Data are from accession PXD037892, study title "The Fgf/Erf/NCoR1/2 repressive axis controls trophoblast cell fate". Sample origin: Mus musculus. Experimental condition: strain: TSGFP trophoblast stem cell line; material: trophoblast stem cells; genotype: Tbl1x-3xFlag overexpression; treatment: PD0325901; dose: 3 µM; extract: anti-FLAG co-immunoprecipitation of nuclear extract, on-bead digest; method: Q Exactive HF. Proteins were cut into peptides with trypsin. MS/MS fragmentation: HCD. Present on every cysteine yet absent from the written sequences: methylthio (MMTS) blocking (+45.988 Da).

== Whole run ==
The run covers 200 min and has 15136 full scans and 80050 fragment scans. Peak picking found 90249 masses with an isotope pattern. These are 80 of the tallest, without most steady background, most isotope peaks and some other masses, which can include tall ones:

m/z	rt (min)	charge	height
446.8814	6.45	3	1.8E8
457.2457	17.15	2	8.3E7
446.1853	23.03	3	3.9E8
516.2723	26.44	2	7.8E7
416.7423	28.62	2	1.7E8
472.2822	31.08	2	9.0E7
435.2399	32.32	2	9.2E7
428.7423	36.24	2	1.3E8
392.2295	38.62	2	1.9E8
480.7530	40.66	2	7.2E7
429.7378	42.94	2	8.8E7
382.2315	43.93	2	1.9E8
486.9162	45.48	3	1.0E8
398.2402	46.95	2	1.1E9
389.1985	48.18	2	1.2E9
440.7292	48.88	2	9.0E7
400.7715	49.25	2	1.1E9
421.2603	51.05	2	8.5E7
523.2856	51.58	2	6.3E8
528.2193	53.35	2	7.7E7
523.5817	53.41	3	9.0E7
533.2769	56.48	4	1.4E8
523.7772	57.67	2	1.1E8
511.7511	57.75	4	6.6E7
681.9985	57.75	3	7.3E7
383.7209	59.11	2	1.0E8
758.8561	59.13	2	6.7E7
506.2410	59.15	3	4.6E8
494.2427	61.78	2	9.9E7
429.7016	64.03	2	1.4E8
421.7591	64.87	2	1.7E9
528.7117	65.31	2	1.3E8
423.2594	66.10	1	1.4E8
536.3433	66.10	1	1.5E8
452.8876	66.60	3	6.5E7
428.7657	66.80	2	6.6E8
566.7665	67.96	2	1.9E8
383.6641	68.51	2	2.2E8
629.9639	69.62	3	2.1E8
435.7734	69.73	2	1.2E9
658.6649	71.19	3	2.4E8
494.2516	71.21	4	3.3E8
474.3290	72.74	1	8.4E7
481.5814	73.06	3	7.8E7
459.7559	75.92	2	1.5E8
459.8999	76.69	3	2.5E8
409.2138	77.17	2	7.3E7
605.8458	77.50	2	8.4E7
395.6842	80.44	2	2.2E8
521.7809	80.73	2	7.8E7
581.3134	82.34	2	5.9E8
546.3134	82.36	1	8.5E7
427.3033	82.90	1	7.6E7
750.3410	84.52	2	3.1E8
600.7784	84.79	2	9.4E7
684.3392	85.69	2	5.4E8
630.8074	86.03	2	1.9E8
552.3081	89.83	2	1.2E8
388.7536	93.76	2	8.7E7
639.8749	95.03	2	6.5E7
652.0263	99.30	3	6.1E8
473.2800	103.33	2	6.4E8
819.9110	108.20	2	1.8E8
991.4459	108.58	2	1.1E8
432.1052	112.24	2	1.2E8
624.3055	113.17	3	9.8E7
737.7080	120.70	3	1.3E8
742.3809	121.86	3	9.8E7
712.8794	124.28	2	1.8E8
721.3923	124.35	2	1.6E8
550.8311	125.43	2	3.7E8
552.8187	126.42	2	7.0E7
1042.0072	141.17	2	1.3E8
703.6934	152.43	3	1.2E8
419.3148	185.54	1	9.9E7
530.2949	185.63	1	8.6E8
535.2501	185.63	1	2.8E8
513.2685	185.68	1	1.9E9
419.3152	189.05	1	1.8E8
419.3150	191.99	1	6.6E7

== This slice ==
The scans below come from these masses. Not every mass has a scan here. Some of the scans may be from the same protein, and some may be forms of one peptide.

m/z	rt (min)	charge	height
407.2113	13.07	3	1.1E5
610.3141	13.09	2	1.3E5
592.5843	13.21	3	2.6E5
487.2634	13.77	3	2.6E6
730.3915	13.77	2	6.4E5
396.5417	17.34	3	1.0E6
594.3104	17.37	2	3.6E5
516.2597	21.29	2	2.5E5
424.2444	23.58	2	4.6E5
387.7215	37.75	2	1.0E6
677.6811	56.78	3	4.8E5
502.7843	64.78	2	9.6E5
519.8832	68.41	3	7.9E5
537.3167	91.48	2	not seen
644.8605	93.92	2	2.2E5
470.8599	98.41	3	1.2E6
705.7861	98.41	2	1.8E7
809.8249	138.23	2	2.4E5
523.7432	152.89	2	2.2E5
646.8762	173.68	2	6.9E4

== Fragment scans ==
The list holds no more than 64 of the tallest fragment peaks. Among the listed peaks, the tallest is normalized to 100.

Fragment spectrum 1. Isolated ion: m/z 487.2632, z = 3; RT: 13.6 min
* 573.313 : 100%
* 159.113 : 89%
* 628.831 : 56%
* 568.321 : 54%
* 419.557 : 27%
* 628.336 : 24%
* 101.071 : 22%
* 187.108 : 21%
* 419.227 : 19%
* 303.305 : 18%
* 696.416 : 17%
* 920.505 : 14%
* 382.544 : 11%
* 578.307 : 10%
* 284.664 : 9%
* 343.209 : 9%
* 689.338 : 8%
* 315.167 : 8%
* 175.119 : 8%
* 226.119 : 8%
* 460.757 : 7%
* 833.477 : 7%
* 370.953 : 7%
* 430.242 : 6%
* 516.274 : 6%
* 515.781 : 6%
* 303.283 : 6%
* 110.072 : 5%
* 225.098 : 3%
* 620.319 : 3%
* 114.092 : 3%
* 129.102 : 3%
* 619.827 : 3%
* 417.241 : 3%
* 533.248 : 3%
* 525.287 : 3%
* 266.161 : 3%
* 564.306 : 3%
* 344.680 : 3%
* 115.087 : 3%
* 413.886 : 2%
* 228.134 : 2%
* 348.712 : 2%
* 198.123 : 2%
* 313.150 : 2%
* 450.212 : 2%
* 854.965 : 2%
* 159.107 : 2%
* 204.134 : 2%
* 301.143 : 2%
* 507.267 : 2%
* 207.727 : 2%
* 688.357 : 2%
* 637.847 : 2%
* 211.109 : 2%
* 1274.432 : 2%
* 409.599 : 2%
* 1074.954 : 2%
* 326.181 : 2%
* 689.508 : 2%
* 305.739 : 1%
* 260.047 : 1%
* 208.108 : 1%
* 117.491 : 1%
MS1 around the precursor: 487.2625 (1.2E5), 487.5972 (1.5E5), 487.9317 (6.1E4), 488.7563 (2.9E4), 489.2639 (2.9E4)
Peaks accounted for:
y1+ +R	175.119
y3+ +PA	343.209
y5+ +PQ	568.321
y5++	284.664
y6+ +K	696.416
y6++	348.712
y7+ +H	833.477
y7++	417.241
y8+ +S	920.505
y8++	460.757
y10++ +PQ	573.313
y10+++	382.544
b2+ +SV	187.108
b3+ +Q	315.167
y3-NH3+	326.181
y9-H2O++	515.781
y9-NH3++	516.274
y10-H2O++	564.306
y11-H2O++	628.336
y11-NH3++	628.831
a2+	159.113
internal QP-CO	198.123
internal SH	225.098
internal QP	226.119
internal VQ	228.134
internal HK	266.161
internal PQS	313.150
internal PQSH	450.212
internal PQSHK	578.307
Q immonium	101.071
H immonium	110.072
Candidate: SVQPQSHKPQPAR, probability 0.99
Source protein: La-related protein 1 (Larp1, Q6ZQ58)

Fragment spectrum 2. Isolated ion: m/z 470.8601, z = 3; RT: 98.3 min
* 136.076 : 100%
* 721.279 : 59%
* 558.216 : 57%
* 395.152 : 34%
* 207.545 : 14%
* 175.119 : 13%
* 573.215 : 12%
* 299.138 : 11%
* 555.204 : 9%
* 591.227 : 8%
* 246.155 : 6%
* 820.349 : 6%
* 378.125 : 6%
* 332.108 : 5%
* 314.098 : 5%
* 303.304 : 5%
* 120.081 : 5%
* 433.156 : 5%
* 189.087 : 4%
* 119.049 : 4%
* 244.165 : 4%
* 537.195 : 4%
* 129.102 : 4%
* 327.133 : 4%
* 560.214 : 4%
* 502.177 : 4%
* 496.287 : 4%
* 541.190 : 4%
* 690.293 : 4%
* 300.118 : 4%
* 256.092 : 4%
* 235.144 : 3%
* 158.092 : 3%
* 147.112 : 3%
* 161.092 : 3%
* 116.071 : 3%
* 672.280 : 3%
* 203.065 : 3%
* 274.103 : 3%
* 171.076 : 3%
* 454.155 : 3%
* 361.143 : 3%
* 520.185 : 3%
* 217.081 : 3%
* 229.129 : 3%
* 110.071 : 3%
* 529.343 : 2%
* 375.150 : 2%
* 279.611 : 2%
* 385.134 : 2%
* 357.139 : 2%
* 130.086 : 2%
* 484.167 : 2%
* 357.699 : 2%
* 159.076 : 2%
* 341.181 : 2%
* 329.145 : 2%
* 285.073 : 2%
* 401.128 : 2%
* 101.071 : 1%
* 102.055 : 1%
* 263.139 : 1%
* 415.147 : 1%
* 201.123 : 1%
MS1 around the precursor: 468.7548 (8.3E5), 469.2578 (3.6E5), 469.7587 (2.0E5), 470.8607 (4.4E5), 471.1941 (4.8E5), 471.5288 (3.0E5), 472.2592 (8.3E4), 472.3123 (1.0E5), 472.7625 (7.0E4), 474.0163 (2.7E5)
Peaks accounted for:
y1+ +R	175.119
y2+ +A	246.155
y3+ +C	395.152
y4+ +Y	558.216
y4++	279.611
y5+ +Y	721.279
y5++	361.143
y6+ +V	820.349
b2+ +TS	189.087
b4+ +ED	433.156
b5+ +S	520.185
b6+ +A	591.227
b7+ +V	690.293
y1-NH3+	158.092
y2-NH3+	229.129
y3-NH3+	378.125
y4-NH3+	541.190
b2-H2O+	171.076
b3-H2O+	300.118
b4-H2O+	415.147
b5-H2O+	502.177
b6-H2O+	573.215
b7-H2O+	672.280
a2+	161.092
internal SA	159.076
internal DS	203.065
internal SE	217.081
internal VY-CO	235.144
internal DSA-H2O	256.092
internal VY	263.139
internal DSA	274.103
internal YY-CO	299.138
internal SED-H2O	314.098
internal YY	327.133
internal SED	332.108
E immonium	102.055
Y immonium	136.076
Candidate: TSEDSAVYYCAR, probability 0.99
Source protein: Anti-dectin-1 15E2 heavy chain (A0A097PUH2) (or a close relative)

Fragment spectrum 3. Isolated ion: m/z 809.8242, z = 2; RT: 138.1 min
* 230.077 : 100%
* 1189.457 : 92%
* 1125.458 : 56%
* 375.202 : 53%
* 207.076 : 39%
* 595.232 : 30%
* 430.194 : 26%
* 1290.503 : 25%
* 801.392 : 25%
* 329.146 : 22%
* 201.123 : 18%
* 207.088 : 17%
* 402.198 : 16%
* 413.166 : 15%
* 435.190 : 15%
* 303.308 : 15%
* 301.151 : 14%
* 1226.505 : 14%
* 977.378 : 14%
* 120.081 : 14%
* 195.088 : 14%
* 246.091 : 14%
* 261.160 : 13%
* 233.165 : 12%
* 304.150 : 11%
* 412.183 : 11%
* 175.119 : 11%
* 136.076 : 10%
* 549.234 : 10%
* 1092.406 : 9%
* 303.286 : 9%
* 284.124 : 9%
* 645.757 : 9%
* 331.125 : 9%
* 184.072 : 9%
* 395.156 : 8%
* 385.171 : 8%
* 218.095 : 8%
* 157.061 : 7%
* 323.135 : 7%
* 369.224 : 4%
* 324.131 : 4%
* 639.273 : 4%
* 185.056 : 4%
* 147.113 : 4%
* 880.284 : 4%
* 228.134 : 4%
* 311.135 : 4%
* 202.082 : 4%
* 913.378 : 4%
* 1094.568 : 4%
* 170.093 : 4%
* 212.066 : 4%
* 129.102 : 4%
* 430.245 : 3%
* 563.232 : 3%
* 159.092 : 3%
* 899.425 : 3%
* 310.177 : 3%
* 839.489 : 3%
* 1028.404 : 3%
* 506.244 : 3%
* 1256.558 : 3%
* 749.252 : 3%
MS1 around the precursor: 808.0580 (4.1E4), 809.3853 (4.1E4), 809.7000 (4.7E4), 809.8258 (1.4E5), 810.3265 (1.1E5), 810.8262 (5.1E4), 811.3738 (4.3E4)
Peaks accounted for:
y1+ +K	147.113
y2+ +Y	310.177
y7+	977.378
y8+ +D	1092.406
y9+ +P	1189.457
y9++	595.232
y10+ +T	1290.503
y10++	645.757
b2+ +NN[Deamidated]	230.077
b3+ +V	329.146
b4+ +T	430.194
y1-H2O+	129.102
y7-CH4SO+	913.378
y8-CH4SO+	1028.404
y9-CH4SO+	1125.458
y9-CH4SO++	563.232
y10-CH4SO+	1226.505
b2-H2O+	212.066
b3-H2O+	311.135
b4-H2O+	412.183
b4-NH3+	413.166
a2+	202.082
a3+	301.151
a4+	402.198
internal VT	201.123
internal PDMM[Oxidation]EE	749.252
Y immonium	136.076
Candidate: NN[Deamidated]VTPDMM[Oxidation]EEMYK, probability 0.40; NN[Deamidated]VTPDMMEEM[Oxidation]YK, probability 0.30; NN[Deamidated]VTPDM[Oxidation]MEEMYK, probability 0.30
The site of the modification is ambiguous.
Source protein: Large ribosomal subunit protein uL18 (Rpl5, P47962)

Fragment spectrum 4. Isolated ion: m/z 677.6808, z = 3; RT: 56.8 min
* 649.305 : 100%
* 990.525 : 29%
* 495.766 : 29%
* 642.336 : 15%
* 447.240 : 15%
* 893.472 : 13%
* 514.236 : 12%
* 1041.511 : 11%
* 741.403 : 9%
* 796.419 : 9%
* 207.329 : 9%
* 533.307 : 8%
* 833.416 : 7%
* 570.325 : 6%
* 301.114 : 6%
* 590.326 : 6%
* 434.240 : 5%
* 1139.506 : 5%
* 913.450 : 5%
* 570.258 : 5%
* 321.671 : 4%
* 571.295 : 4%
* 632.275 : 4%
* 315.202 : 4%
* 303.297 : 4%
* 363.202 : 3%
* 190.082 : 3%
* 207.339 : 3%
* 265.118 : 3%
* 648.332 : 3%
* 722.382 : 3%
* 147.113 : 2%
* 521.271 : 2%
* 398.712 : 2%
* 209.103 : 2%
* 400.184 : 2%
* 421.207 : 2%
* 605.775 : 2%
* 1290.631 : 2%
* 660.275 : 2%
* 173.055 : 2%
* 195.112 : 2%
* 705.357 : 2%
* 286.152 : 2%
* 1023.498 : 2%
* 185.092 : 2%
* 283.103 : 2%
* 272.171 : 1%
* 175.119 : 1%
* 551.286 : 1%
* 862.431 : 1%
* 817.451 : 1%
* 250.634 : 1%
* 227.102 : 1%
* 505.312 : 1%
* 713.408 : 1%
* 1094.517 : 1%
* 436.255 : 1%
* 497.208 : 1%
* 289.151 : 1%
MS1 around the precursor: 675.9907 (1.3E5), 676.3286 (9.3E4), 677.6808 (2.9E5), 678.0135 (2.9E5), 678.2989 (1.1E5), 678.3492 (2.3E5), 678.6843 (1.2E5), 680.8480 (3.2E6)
Peaks accounted for:
y1+ +K	147.113
y3+ +PA	315.202
y6+ +PSA	570.325
y8+ +PE	796.419
y8++	398.712
y9+ +P	893.472
y9++	447.240
y10+ +P	990.525
y10++	495.766
y13+ +N[Deamidated]GQ	1290.631
b2+ +HA	209.103
b5++ +PPP	250.634
b6+ +A	571.295
b6++	286.152
b7+ +A	642.336
b7++	321.671
b8+ +V	741.403
b10+ +N[Deamidated]G	913.450
b11+ +Q	1041.511
y11-NH3++	551.286
b11-H2O+	1023.498
a8+	713.408
internal N[Deamidated]G	173.055
internal PS	185.092
internal PP	195.112
internal PE	227.102
internal N[Deamidated]GQ	301.114
internal APPP	363.202
internal VN[Deamidated]GQ	400.184
internal PPPE	421.207
internal PPPAA	434.240
internal PPAAV	436.255
internal PPPAAV	533.307
Candidate: HAPPPAAVN[Deamidated]GQPPPEPSAPAK, probability 0.95
Source protein: La-related protein 1 (Larp1, Q6ZQ58)

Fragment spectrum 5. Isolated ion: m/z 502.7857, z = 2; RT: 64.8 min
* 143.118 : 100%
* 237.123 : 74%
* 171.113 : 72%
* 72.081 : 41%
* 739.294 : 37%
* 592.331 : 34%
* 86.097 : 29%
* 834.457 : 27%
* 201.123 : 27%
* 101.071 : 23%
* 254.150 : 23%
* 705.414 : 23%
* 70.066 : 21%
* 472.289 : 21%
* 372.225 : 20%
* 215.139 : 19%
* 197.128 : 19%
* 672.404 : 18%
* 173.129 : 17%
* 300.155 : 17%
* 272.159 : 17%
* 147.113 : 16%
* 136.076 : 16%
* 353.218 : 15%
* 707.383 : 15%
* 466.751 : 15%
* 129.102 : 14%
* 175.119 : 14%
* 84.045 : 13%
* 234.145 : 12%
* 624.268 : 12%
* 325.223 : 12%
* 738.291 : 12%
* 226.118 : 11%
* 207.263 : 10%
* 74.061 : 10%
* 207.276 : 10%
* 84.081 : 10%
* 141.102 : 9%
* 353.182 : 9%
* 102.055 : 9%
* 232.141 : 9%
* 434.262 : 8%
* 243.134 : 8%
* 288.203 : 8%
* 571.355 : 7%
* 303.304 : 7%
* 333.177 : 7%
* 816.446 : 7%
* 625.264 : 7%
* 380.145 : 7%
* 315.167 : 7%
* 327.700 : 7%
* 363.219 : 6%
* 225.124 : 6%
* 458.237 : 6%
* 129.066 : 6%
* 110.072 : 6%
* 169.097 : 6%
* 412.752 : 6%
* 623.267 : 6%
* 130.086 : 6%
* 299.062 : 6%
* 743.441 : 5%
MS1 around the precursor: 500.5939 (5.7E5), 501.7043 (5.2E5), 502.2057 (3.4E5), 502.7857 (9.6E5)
Peaks accounted for:
y1+ +K	147.113
y2+ +S	234.145
y4+ +SL	434.262
y6+ +GT	592.331
y7+ +I	705.414
y8+ +E	834.457
b2+ +AV	171.113
b3+ +E	300.155
y1-H2O+	129.102
y1-NH3+	130.086
y8-H2O+	816.446
a2+	143.118
a3+	272.159
V immonium	72.081
T immonium	74.061
E-H2O immonium	84.045
K-NH3 immonium	84.081
L/I immonium	86.097
E immonium	102.055
Candidate: AVEIGTSLSK, probability 0.99
Source protein: Fanconi anemia group I protein homolog (Fanci, Q8K368)

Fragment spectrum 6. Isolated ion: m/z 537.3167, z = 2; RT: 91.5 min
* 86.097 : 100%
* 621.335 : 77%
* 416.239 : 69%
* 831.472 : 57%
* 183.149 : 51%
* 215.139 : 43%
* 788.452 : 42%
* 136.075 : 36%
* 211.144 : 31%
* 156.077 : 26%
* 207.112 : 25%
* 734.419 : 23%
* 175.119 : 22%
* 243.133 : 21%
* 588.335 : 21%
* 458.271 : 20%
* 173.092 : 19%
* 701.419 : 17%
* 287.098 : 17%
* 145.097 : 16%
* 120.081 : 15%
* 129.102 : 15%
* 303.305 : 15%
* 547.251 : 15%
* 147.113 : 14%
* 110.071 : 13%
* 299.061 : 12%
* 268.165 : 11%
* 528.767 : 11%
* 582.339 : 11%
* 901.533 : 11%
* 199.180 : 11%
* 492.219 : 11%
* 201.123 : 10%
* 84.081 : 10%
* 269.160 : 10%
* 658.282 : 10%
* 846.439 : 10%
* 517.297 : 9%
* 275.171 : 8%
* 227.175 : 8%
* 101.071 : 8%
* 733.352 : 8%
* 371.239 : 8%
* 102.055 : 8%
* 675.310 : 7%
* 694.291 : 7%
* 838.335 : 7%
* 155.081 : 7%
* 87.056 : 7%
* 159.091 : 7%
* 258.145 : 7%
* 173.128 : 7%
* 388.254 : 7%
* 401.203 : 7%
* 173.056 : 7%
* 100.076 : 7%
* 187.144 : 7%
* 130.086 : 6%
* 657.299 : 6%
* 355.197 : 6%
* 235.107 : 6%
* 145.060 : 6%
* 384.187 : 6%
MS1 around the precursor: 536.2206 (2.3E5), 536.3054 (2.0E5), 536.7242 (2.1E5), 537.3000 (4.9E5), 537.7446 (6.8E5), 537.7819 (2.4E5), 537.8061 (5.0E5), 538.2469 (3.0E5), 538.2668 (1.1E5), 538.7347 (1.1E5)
Peaks accounted for:
y1+ +K	147.113
y2+ +Q	275.171
y3+ +I	388.254
y4+ +E	517.297
y5+ +A	588.335
y6+ +L	701.419
y7+ +S	788.452
y8+ +L	901.533
b2+ +AT	173.092
y1-H2O+	129.102
y1-NH3+	130.086
y2-NH3+	258.145
b2-H2O+	155.081
b3-H2O+	268.165
b4-H2O+	355.197
a2+	145.097
internal SLAE	401.203
K-NH3 immonium	84.081
L/I immonium	86.097
Q immonium	101.071
E immonium	102.055
Candidate: ATLSLAEIQK, probability 0.90
Source protein: GRB10-interacting GYF protein 2 (Gigyf2, Q6Y7W8)

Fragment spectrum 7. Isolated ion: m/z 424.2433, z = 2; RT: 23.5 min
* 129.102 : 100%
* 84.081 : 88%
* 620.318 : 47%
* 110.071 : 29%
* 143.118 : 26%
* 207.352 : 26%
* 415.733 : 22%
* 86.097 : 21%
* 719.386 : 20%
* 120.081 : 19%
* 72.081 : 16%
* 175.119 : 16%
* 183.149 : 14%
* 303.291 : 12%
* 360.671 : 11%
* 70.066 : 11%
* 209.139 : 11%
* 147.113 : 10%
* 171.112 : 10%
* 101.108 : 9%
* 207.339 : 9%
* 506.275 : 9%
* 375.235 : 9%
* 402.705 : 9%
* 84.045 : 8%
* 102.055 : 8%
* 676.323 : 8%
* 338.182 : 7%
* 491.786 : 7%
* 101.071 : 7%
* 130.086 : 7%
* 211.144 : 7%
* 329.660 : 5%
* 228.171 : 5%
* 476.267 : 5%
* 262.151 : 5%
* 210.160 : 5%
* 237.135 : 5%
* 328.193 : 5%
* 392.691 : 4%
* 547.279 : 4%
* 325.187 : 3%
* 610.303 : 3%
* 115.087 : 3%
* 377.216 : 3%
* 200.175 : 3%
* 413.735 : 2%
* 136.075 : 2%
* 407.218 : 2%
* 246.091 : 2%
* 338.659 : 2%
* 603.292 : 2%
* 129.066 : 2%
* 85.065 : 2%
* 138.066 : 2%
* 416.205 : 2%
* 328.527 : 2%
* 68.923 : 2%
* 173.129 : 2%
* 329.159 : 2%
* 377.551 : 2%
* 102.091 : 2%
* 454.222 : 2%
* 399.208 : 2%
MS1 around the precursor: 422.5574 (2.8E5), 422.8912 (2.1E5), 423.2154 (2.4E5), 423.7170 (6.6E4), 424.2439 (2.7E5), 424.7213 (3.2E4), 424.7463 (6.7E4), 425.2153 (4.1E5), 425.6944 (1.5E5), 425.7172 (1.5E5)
Peaks accounted for:
y1+ +R	175.119
y2+ +S	262.151
y3+ +I	375.235
y4+ +M	506.275
y5+ +N	620.318
y6+ +V	719.386
b2+ +KV	228.171
y5-NH3+	603.292
b2-H2O+	210.160
b2-NH3+	211.144
b3-NH3+	325.187
a1+	101.108
a2+	200.175
parent-NH3++	415.733
V immonium	72.081
K-NH3 immonium	84.081
L/I immonium	86.097
Candidate: KVNMISR, probability 0.99
Source protein: La-related protein 1 (Larp1, Q6ZQ58)

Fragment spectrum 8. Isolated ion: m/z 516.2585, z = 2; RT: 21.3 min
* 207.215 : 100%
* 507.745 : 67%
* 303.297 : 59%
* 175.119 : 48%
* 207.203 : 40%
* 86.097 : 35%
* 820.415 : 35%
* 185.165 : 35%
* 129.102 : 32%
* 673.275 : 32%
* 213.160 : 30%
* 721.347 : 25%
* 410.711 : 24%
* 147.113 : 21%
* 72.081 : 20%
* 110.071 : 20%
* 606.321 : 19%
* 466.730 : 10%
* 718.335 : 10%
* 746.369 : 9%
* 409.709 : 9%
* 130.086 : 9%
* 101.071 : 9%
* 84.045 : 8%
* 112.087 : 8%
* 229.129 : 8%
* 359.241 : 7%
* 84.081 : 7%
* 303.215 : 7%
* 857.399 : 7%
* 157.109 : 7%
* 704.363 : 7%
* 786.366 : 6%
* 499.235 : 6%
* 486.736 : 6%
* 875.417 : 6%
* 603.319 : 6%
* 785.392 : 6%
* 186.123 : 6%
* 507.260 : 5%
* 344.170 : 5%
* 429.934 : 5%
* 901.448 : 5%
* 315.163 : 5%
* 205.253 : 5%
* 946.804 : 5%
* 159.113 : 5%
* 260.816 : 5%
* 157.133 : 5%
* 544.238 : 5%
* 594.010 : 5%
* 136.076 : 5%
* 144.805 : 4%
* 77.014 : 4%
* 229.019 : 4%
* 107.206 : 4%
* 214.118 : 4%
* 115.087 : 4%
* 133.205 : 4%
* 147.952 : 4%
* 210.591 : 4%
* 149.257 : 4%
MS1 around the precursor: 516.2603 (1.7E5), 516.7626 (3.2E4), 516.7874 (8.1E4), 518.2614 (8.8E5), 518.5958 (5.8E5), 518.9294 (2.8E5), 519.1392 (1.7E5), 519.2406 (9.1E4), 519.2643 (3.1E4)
Peaks accounted for:
y1+ +R	175.119
y3+ +LA	359.241
y6+ +EEE	746.369
y7+ +E	875.417
b4+	544.238
b5+ +E	673.275
b6+ +L	786.366
b7+ +A	857.399
y1-H2O+	157.109
y2-NH3+	229.129
parent-H2O++	507.260
parent-NH3++	507.745
E-H2O immonium	84.045
L/I immonium	86.097
R-NH3 immonium	112.087
Candidate: REEEELAR, probability 0.99
Source protein: GRB10-interacting GYF protein 2 (Gigyf2, Q6Y7W8)

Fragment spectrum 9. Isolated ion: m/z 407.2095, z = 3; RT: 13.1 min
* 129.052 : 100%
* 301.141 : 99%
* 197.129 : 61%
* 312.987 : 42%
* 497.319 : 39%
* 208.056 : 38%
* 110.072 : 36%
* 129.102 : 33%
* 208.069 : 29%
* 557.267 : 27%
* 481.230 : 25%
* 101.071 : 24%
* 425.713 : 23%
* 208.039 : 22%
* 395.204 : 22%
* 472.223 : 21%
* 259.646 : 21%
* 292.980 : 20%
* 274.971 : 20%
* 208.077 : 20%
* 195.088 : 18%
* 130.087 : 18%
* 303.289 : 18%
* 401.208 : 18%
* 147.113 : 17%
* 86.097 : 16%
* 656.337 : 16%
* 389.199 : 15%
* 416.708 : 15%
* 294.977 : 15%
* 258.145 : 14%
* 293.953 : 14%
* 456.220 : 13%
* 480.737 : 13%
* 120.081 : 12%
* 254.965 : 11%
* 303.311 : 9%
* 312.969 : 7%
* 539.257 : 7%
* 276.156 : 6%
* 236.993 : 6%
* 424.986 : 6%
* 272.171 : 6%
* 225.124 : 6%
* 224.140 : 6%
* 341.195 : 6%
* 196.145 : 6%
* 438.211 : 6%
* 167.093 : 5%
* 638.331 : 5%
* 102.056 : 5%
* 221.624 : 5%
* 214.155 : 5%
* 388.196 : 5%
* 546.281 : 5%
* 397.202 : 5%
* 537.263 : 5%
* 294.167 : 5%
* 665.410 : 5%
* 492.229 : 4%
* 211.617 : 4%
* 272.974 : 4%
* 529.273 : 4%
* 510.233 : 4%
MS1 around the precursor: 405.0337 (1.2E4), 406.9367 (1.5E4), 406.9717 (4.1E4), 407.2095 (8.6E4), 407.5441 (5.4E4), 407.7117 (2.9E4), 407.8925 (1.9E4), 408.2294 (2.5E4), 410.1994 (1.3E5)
Peaks accounted for:
y1+ +K	147.113
y3+ +GH	341.195
y4+ +D	456.220
y6+ +TV	656.337
y7++ +H	397.202
y8++ +G	425.713
y10++ +LQ	546.281
b10++	537.263
y1-H2O+	129.102
y1-NH3+	130.087
y4-H2O+	438.211
y6-H2O+	638.331
y7-H2O++	388.196
y8-H2O++	416.708
y9-H2O++	480.737
y9-NH3++	481.230
b2-H2O+	224.140
b2-NH3+	225.124
a1+	101.071
a2+	214.155
parent-H2O+++	401.208
internal GHTV	395.204
L/I immonium	86.097
H immonium	110.072
Candidate: QLQGHTVDGHK, probability 0.98
Source protein: Probable RNA-binding protein 19 (Rbm19, Q8R3C6)

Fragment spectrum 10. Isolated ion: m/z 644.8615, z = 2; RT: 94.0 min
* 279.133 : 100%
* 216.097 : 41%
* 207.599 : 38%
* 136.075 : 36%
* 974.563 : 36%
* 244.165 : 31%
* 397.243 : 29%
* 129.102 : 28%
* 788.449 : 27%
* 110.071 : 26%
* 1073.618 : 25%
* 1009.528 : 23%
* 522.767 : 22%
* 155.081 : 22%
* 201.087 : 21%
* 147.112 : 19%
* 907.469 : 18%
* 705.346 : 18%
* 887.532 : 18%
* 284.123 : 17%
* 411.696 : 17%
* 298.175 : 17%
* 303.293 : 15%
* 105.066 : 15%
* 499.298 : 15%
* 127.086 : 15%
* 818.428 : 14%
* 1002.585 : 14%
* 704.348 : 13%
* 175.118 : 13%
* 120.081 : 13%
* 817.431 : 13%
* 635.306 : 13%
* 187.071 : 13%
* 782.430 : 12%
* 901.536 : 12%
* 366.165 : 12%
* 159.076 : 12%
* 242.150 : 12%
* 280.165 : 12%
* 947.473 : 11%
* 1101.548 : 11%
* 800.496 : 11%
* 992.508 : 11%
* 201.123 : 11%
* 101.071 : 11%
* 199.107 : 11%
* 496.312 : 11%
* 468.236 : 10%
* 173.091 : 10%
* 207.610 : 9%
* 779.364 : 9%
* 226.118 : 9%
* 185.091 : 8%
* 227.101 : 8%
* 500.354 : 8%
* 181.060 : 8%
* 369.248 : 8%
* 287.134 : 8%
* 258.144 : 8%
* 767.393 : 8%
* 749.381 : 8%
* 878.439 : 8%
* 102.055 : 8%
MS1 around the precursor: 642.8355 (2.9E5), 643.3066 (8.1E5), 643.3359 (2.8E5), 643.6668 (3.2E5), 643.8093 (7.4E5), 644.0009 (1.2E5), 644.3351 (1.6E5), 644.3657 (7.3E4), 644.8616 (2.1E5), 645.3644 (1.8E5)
Compared with scan 6, this peptide measures about 215.09 Da heavier. Recurring here: scan 6's y1+, y7+ and y8+.
Peaks accounted for:
y1+ +K	147.112
y7+	788.449
y8+ +L	901.536
y9+ +T	1002.585
y10+ +A	1073.618
b2+ +SQ	216.097
b3+ +A	287.134
y1-H2O+	129.102
y2-NH3+	258.144
Q immonium	101.071
E immonium	102.055
Candidate: SQATLSLAEIQK, probability 0.75
Source protein: GRB10-interacting GYF protein 2 (Gigyf2, Q6Y7W8), if the peptide is right

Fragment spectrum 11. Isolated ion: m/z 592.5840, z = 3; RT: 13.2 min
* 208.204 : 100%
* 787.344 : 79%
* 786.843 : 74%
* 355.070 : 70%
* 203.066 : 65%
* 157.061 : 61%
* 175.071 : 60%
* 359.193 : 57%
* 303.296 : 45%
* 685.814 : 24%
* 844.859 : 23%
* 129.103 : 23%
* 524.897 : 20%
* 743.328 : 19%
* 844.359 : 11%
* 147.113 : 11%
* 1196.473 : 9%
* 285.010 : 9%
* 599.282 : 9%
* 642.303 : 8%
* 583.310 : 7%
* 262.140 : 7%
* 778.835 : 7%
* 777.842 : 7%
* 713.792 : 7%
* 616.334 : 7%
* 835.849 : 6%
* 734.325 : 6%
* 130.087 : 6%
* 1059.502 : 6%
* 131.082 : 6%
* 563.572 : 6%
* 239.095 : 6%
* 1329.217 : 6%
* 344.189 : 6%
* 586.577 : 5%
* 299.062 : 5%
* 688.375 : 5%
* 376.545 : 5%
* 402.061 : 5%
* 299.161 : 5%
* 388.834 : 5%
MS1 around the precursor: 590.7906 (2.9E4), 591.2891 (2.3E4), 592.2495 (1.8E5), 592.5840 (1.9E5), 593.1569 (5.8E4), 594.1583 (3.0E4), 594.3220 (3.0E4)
Peaks accounted for:
y1+ +K	147.113
y2+ +D	262.140
y3+ +P	359.193
y5+ +KE	616.334
y6++ +A	344.189
y9+ +NEE	1059.502
y11++ +SH	642.303
y12++ +S	685.814
y13++ +D	743.328
y14++ +S	786.843
y14+++	524.897
y15++ +D	844.359
b2+ +SD	203.066
y1-H2O+	129.103
y1-NH3+	130.087
y13-H2O++	734.325
y14-H2O++	777.842
y15-NH3++	835.849
a2+	175.071
parent-NH3+++	586.577
y14++ isotope	787.344
y15++ isotope	844.859
Candidate: SDSDSSHNEEAKEPDK isolated at M+1, probability 0.99
Source protein: GRB10-interacting GYF protein 2 (Gigyf2, Q6Y7W8)

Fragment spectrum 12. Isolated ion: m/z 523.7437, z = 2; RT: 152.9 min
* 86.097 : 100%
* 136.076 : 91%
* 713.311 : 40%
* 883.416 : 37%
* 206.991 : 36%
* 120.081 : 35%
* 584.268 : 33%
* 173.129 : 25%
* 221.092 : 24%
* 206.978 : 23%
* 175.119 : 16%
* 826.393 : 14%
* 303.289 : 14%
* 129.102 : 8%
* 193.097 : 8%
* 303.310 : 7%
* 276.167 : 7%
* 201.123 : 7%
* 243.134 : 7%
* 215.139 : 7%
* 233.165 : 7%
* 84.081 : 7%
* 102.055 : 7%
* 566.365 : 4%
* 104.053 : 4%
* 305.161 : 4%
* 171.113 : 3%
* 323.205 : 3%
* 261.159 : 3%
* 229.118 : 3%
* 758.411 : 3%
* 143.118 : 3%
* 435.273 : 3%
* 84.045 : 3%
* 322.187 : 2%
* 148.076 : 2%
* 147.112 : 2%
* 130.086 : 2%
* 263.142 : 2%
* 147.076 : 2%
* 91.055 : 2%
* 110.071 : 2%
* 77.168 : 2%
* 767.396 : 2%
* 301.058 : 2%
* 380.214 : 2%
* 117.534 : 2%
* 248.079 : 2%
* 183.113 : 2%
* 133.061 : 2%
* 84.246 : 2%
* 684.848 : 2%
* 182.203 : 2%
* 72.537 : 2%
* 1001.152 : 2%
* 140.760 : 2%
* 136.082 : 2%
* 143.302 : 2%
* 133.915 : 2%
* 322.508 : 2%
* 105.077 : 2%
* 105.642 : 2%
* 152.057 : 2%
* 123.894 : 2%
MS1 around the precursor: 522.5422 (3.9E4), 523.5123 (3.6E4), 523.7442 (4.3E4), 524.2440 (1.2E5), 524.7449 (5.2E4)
Peaks accounted for:
y1+ +R	175.119
y2+ +F	322.187
y3+ +L	435.273
y4+ +C	584.268
y5+ +E	713.311
y6+ +L	826.393
y7+ +G	883.416
b2+ +YG	221.092
y2-NH3+	305.161
a2+	193.097
internal GL-CO	143.118
internal GL	171.113
internal LE-CO	215.139
internal LF-CO	233.165
internal LE	243.134
internal LF	261.159
E-H2O immonium	84.045
L/I immonium	86.097
E immonium	102.055
F immonium	120.081
Y immonium	136.076
Candidate: YGLECLFR, probability 0.99
Source protein: La-related protein 1 (Larp1, Q6ZQ58)

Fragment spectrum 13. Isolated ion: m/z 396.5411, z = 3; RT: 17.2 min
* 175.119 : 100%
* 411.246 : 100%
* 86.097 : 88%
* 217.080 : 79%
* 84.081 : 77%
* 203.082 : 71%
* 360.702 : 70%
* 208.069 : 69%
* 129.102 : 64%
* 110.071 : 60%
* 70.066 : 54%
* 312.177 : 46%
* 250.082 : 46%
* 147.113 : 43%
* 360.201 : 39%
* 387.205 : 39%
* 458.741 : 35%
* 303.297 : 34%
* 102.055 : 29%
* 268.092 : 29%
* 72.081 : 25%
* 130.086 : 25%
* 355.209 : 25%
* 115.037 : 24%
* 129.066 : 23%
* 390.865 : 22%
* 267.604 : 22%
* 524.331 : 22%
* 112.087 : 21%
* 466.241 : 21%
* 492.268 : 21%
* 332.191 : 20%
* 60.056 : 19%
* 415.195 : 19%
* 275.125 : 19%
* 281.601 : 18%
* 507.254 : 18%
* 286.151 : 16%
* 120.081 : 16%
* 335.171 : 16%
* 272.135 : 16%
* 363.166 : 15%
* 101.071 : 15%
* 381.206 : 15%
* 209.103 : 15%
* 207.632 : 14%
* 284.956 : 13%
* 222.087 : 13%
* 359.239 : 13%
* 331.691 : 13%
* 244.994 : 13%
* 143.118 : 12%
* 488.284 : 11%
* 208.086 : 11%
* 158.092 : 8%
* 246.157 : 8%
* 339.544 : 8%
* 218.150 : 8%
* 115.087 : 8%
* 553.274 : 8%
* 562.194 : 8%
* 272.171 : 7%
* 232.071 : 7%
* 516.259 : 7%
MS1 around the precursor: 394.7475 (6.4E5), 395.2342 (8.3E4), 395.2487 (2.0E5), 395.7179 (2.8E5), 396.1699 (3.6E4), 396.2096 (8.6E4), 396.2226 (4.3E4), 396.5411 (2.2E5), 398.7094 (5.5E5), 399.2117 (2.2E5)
Peaks accounted for:
y1+ +R	175.119
y2+ +A	246.157
y3+ +L	359.239
y4+ +E	488.284
y8++	516.259
b4++	286.151
b6++ +EE	415.195
b8++ +LA	507.254
y1-NH3+	158.092
parent-NH3+++	390.865
L/I immonium	86.097
E immonium	102.055
R-NH3 immonium	112.087
Candidate: RREEEELAR, probability 0.99
Source protein: GRB10-interacting GYF protein 2 (Gigyf2, Q6Y7W8)

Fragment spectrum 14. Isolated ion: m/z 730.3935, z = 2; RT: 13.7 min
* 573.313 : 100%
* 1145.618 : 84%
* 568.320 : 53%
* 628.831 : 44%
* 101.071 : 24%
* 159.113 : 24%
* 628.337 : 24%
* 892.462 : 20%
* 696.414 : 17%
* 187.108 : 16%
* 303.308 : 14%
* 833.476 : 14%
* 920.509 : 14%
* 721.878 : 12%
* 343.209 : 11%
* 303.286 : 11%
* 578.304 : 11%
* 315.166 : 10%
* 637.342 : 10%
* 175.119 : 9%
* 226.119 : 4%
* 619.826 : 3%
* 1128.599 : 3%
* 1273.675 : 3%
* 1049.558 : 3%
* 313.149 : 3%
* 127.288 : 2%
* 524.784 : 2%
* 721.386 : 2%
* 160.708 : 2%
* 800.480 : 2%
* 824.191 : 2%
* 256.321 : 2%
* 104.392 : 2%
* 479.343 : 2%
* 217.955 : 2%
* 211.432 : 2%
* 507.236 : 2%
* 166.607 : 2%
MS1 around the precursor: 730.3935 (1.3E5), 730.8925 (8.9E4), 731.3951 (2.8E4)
Same neutral mass as scan 1, at another charge and at about the same time. The peaks in common include scan 1's b3+, y1+, y3+, y5+, y6+, y7+, y8+ and y10++.
Peaks accounted for:
y1+ +R	175.119
y3+ +PA	343.209
y5+ +PQ	568.320
y6+ +K	696.414
y7+ +H	833.476
y8+ +S	920.509
y9++ +Q	524.784
y10+ +P	1145.618
y10++	573.313
y11+ +Q	1273.675
y11++	637.342
b2+ +SV	187.108
b3+ +Q	315.166
b8+	892.462
y10-NH3+	1128.599
y11-H2O++	628.337
y11-NH3++	628.831
a2+	159.113
parent-H2O++	721.386
parent-NH3++	721.878
internal QP	226.119
internal PQS	313.149
internal PQSHK	578.304
Q immonium	101.071
Candidate: SVQPQSHKPQPAR, probability 0.99
Source protein: La-related protein 1 (Larp1, Q6ZQ58)

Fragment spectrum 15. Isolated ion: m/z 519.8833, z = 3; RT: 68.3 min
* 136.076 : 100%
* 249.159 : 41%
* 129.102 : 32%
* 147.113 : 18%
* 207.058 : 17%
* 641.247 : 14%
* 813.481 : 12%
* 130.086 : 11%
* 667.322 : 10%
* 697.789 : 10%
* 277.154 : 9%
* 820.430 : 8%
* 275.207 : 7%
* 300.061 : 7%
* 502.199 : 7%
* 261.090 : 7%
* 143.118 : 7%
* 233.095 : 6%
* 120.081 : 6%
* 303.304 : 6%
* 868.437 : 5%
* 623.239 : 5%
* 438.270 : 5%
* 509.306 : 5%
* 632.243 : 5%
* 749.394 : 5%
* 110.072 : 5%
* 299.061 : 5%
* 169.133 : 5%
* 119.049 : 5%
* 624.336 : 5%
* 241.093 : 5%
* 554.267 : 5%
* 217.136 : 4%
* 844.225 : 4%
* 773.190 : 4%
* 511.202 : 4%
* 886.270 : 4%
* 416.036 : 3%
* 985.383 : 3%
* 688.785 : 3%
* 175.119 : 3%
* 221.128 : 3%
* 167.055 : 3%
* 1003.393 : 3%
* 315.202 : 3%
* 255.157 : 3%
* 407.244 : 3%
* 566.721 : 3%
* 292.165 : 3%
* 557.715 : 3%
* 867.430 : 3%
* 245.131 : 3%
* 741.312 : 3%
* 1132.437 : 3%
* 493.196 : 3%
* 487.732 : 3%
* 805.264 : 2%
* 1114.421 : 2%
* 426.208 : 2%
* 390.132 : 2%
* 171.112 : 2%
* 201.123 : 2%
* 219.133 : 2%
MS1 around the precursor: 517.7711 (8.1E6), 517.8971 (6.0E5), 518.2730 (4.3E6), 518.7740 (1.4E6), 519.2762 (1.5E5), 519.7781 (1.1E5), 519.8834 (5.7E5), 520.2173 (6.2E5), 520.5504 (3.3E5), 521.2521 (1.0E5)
Peaks accounted for:
y1+ +K	147.113
y2+ +K	275.207
y3+ +Y	438.270
y4+ +A	509.306
y4++	255.157
y5+ +D	624.336
y8++ +ED[Cation:Al]E	511.202
y10++ +ME	641.247
y11++ +L	697.789
b2+ +YL	277.154
b6+	805.264
y1-H2O+	129.102
y1-NH3+	130.086
y8-H2O+	1003.393
y8-H2O++	502.199
y9-H2O+	1132.437
y9-H2O++	566.721
y10-H2O++	632.243
y11-H2O++	688.785
a2+	249.159
internal LM-CO	217.136
internal ME-CO	233.095
internal LM	245.131
internal ME	261.090
internal YK	292.165
internal MEE	390.132
Y immonium	136.076
Candidate: YLMEEDEDAYKK, carrying an aluminium ion in place of three protons (+23.958 Da) at an undetermined site, probability 0.90
Source protein: Large ribosomal subunit protein uL18 (Rpl5, P47962)

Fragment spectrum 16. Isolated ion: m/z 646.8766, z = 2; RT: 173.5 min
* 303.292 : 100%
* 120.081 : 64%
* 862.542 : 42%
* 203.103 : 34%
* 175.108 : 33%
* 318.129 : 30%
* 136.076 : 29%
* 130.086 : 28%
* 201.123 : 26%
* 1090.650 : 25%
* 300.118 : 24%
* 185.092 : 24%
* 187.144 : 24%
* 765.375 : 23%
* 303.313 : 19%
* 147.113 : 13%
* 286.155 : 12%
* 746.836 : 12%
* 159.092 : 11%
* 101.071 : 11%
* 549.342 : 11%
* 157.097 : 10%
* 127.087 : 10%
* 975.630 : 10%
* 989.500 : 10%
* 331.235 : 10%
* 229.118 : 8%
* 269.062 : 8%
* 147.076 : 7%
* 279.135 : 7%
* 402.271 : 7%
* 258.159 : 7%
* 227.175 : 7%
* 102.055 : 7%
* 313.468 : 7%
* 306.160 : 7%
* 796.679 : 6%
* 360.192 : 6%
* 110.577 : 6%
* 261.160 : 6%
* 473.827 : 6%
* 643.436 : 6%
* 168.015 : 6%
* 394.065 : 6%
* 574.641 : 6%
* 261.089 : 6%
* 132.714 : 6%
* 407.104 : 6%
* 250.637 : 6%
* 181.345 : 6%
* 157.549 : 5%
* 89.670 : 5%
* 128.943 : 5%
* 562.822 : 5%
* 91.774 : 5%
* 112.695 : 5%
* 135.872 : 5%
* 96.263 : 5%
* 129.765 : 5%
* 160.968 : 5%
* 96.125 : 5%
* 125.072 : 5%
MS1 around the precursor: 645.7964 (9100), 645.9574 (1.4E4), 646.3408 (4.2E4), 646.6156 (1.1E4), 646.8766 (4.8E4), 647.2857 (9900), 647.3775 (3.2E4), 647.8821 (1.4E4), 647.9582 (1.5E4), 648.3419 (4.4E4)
Peaks accounted for:
y1+ +K	147.113
y3+ +AL	331.235
y4+ +A	402.271
y5+ +F	549.342
y8+ +SLI	862.542
y9+ +I	975.630
y10+ +D	1090.650
b2+ +TT	203.103
b3+ +D	318.129
y1-NH3+	130.086
b2-H2O+	185.092
b3-H2O+	300.118
a2+	175.108
internal IS	201.123
internal LI	227.175
internal DI	229.118
internal IF	261.160
F immonium	120.081
Candidate: TTDISLIFAALK, probability 0.99
Source protein: La-related protein 1 (Larp1, Q6ZQ58)

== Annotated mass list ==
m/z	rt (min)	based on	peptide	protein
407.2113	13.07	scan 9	QLQGHTVDGHK	Rbm19
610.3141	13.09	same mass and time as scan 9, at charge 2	QLQGHTVDGHK	Rbm19
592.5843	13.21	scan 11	SDSDSSHNEEAKEPDK isolated at M+1	Gigyf2
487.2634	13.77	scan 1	SVQPQSHKPQPAR	Larp1
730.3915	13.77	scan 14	SVQPQSHKPQPAR	Larp1
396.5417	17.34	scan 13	RREEEELAR	Gigyf2
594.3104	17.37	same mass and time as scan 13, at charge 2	RREEEELAR	Gigyf2
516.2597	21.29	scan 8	REEEELAR	Gigyf2
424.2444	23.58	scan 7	KVNMISR	Larp1
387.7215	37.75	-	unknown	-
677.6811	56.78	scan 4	HAPPPAAVN[Deamidated]GQPPPEPSAPAK	Larp1
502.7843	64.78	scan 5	AVEIGTSLSK	Fanci
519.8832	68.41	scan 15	YLMEEDEDAYKK with an aluminium ion in place of three protons (+23.958 Da) (unlocalised)	Rpl5
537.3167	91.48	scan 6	ATLSLAEIQK	Gigyf2
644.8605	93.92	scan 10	SQATLSLAEIQK (uncertain)	Gigyf2, if the peptide is right
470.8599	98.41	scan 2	TSEDSAVYYCAR	Anti-dectin-1 15E2 heavy chain (A0A097PUH2) (or a close relative)
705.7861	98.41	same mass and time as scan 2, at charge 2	TSEDSAVYYCAR	Anti-dectin-1 15E2 heavy chain (A0A097PUH2) (or a close relative)
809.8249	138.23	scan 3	NN[Deamidated]VTPDMM[Oxidation]EEMYK (site uncertain)	Rpl5
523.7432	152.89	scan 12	YGLECLFR	Larp1
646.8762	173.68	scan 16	TTDISLIFAALK	Larp1

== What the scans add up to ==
- Scans 1, 4, 7, 12, 14 and 16: 5 peptides of La-related protein 1 (Larp1, Q6ZQ58). These scans cover residues 105-125, 159-171, 426-437, 688-694 and 926-933 of its 1072 residues.
- Scans 3 and 15: 2 peptides of Large ribosomal subunit protein uL18 (Rpl5, P47962). These scans cover residues 210-221 and 229-241 of its 297 residues.
- Scans 6, 8, 11 and 13: 4 peptides of GRB10-interacting GYF protein 2 (Gigyf2, Q6Y7W8). These scans cover residues 336-351, 780-788 and 943-952 of its 1291 residues. Scan 10 may belong here too.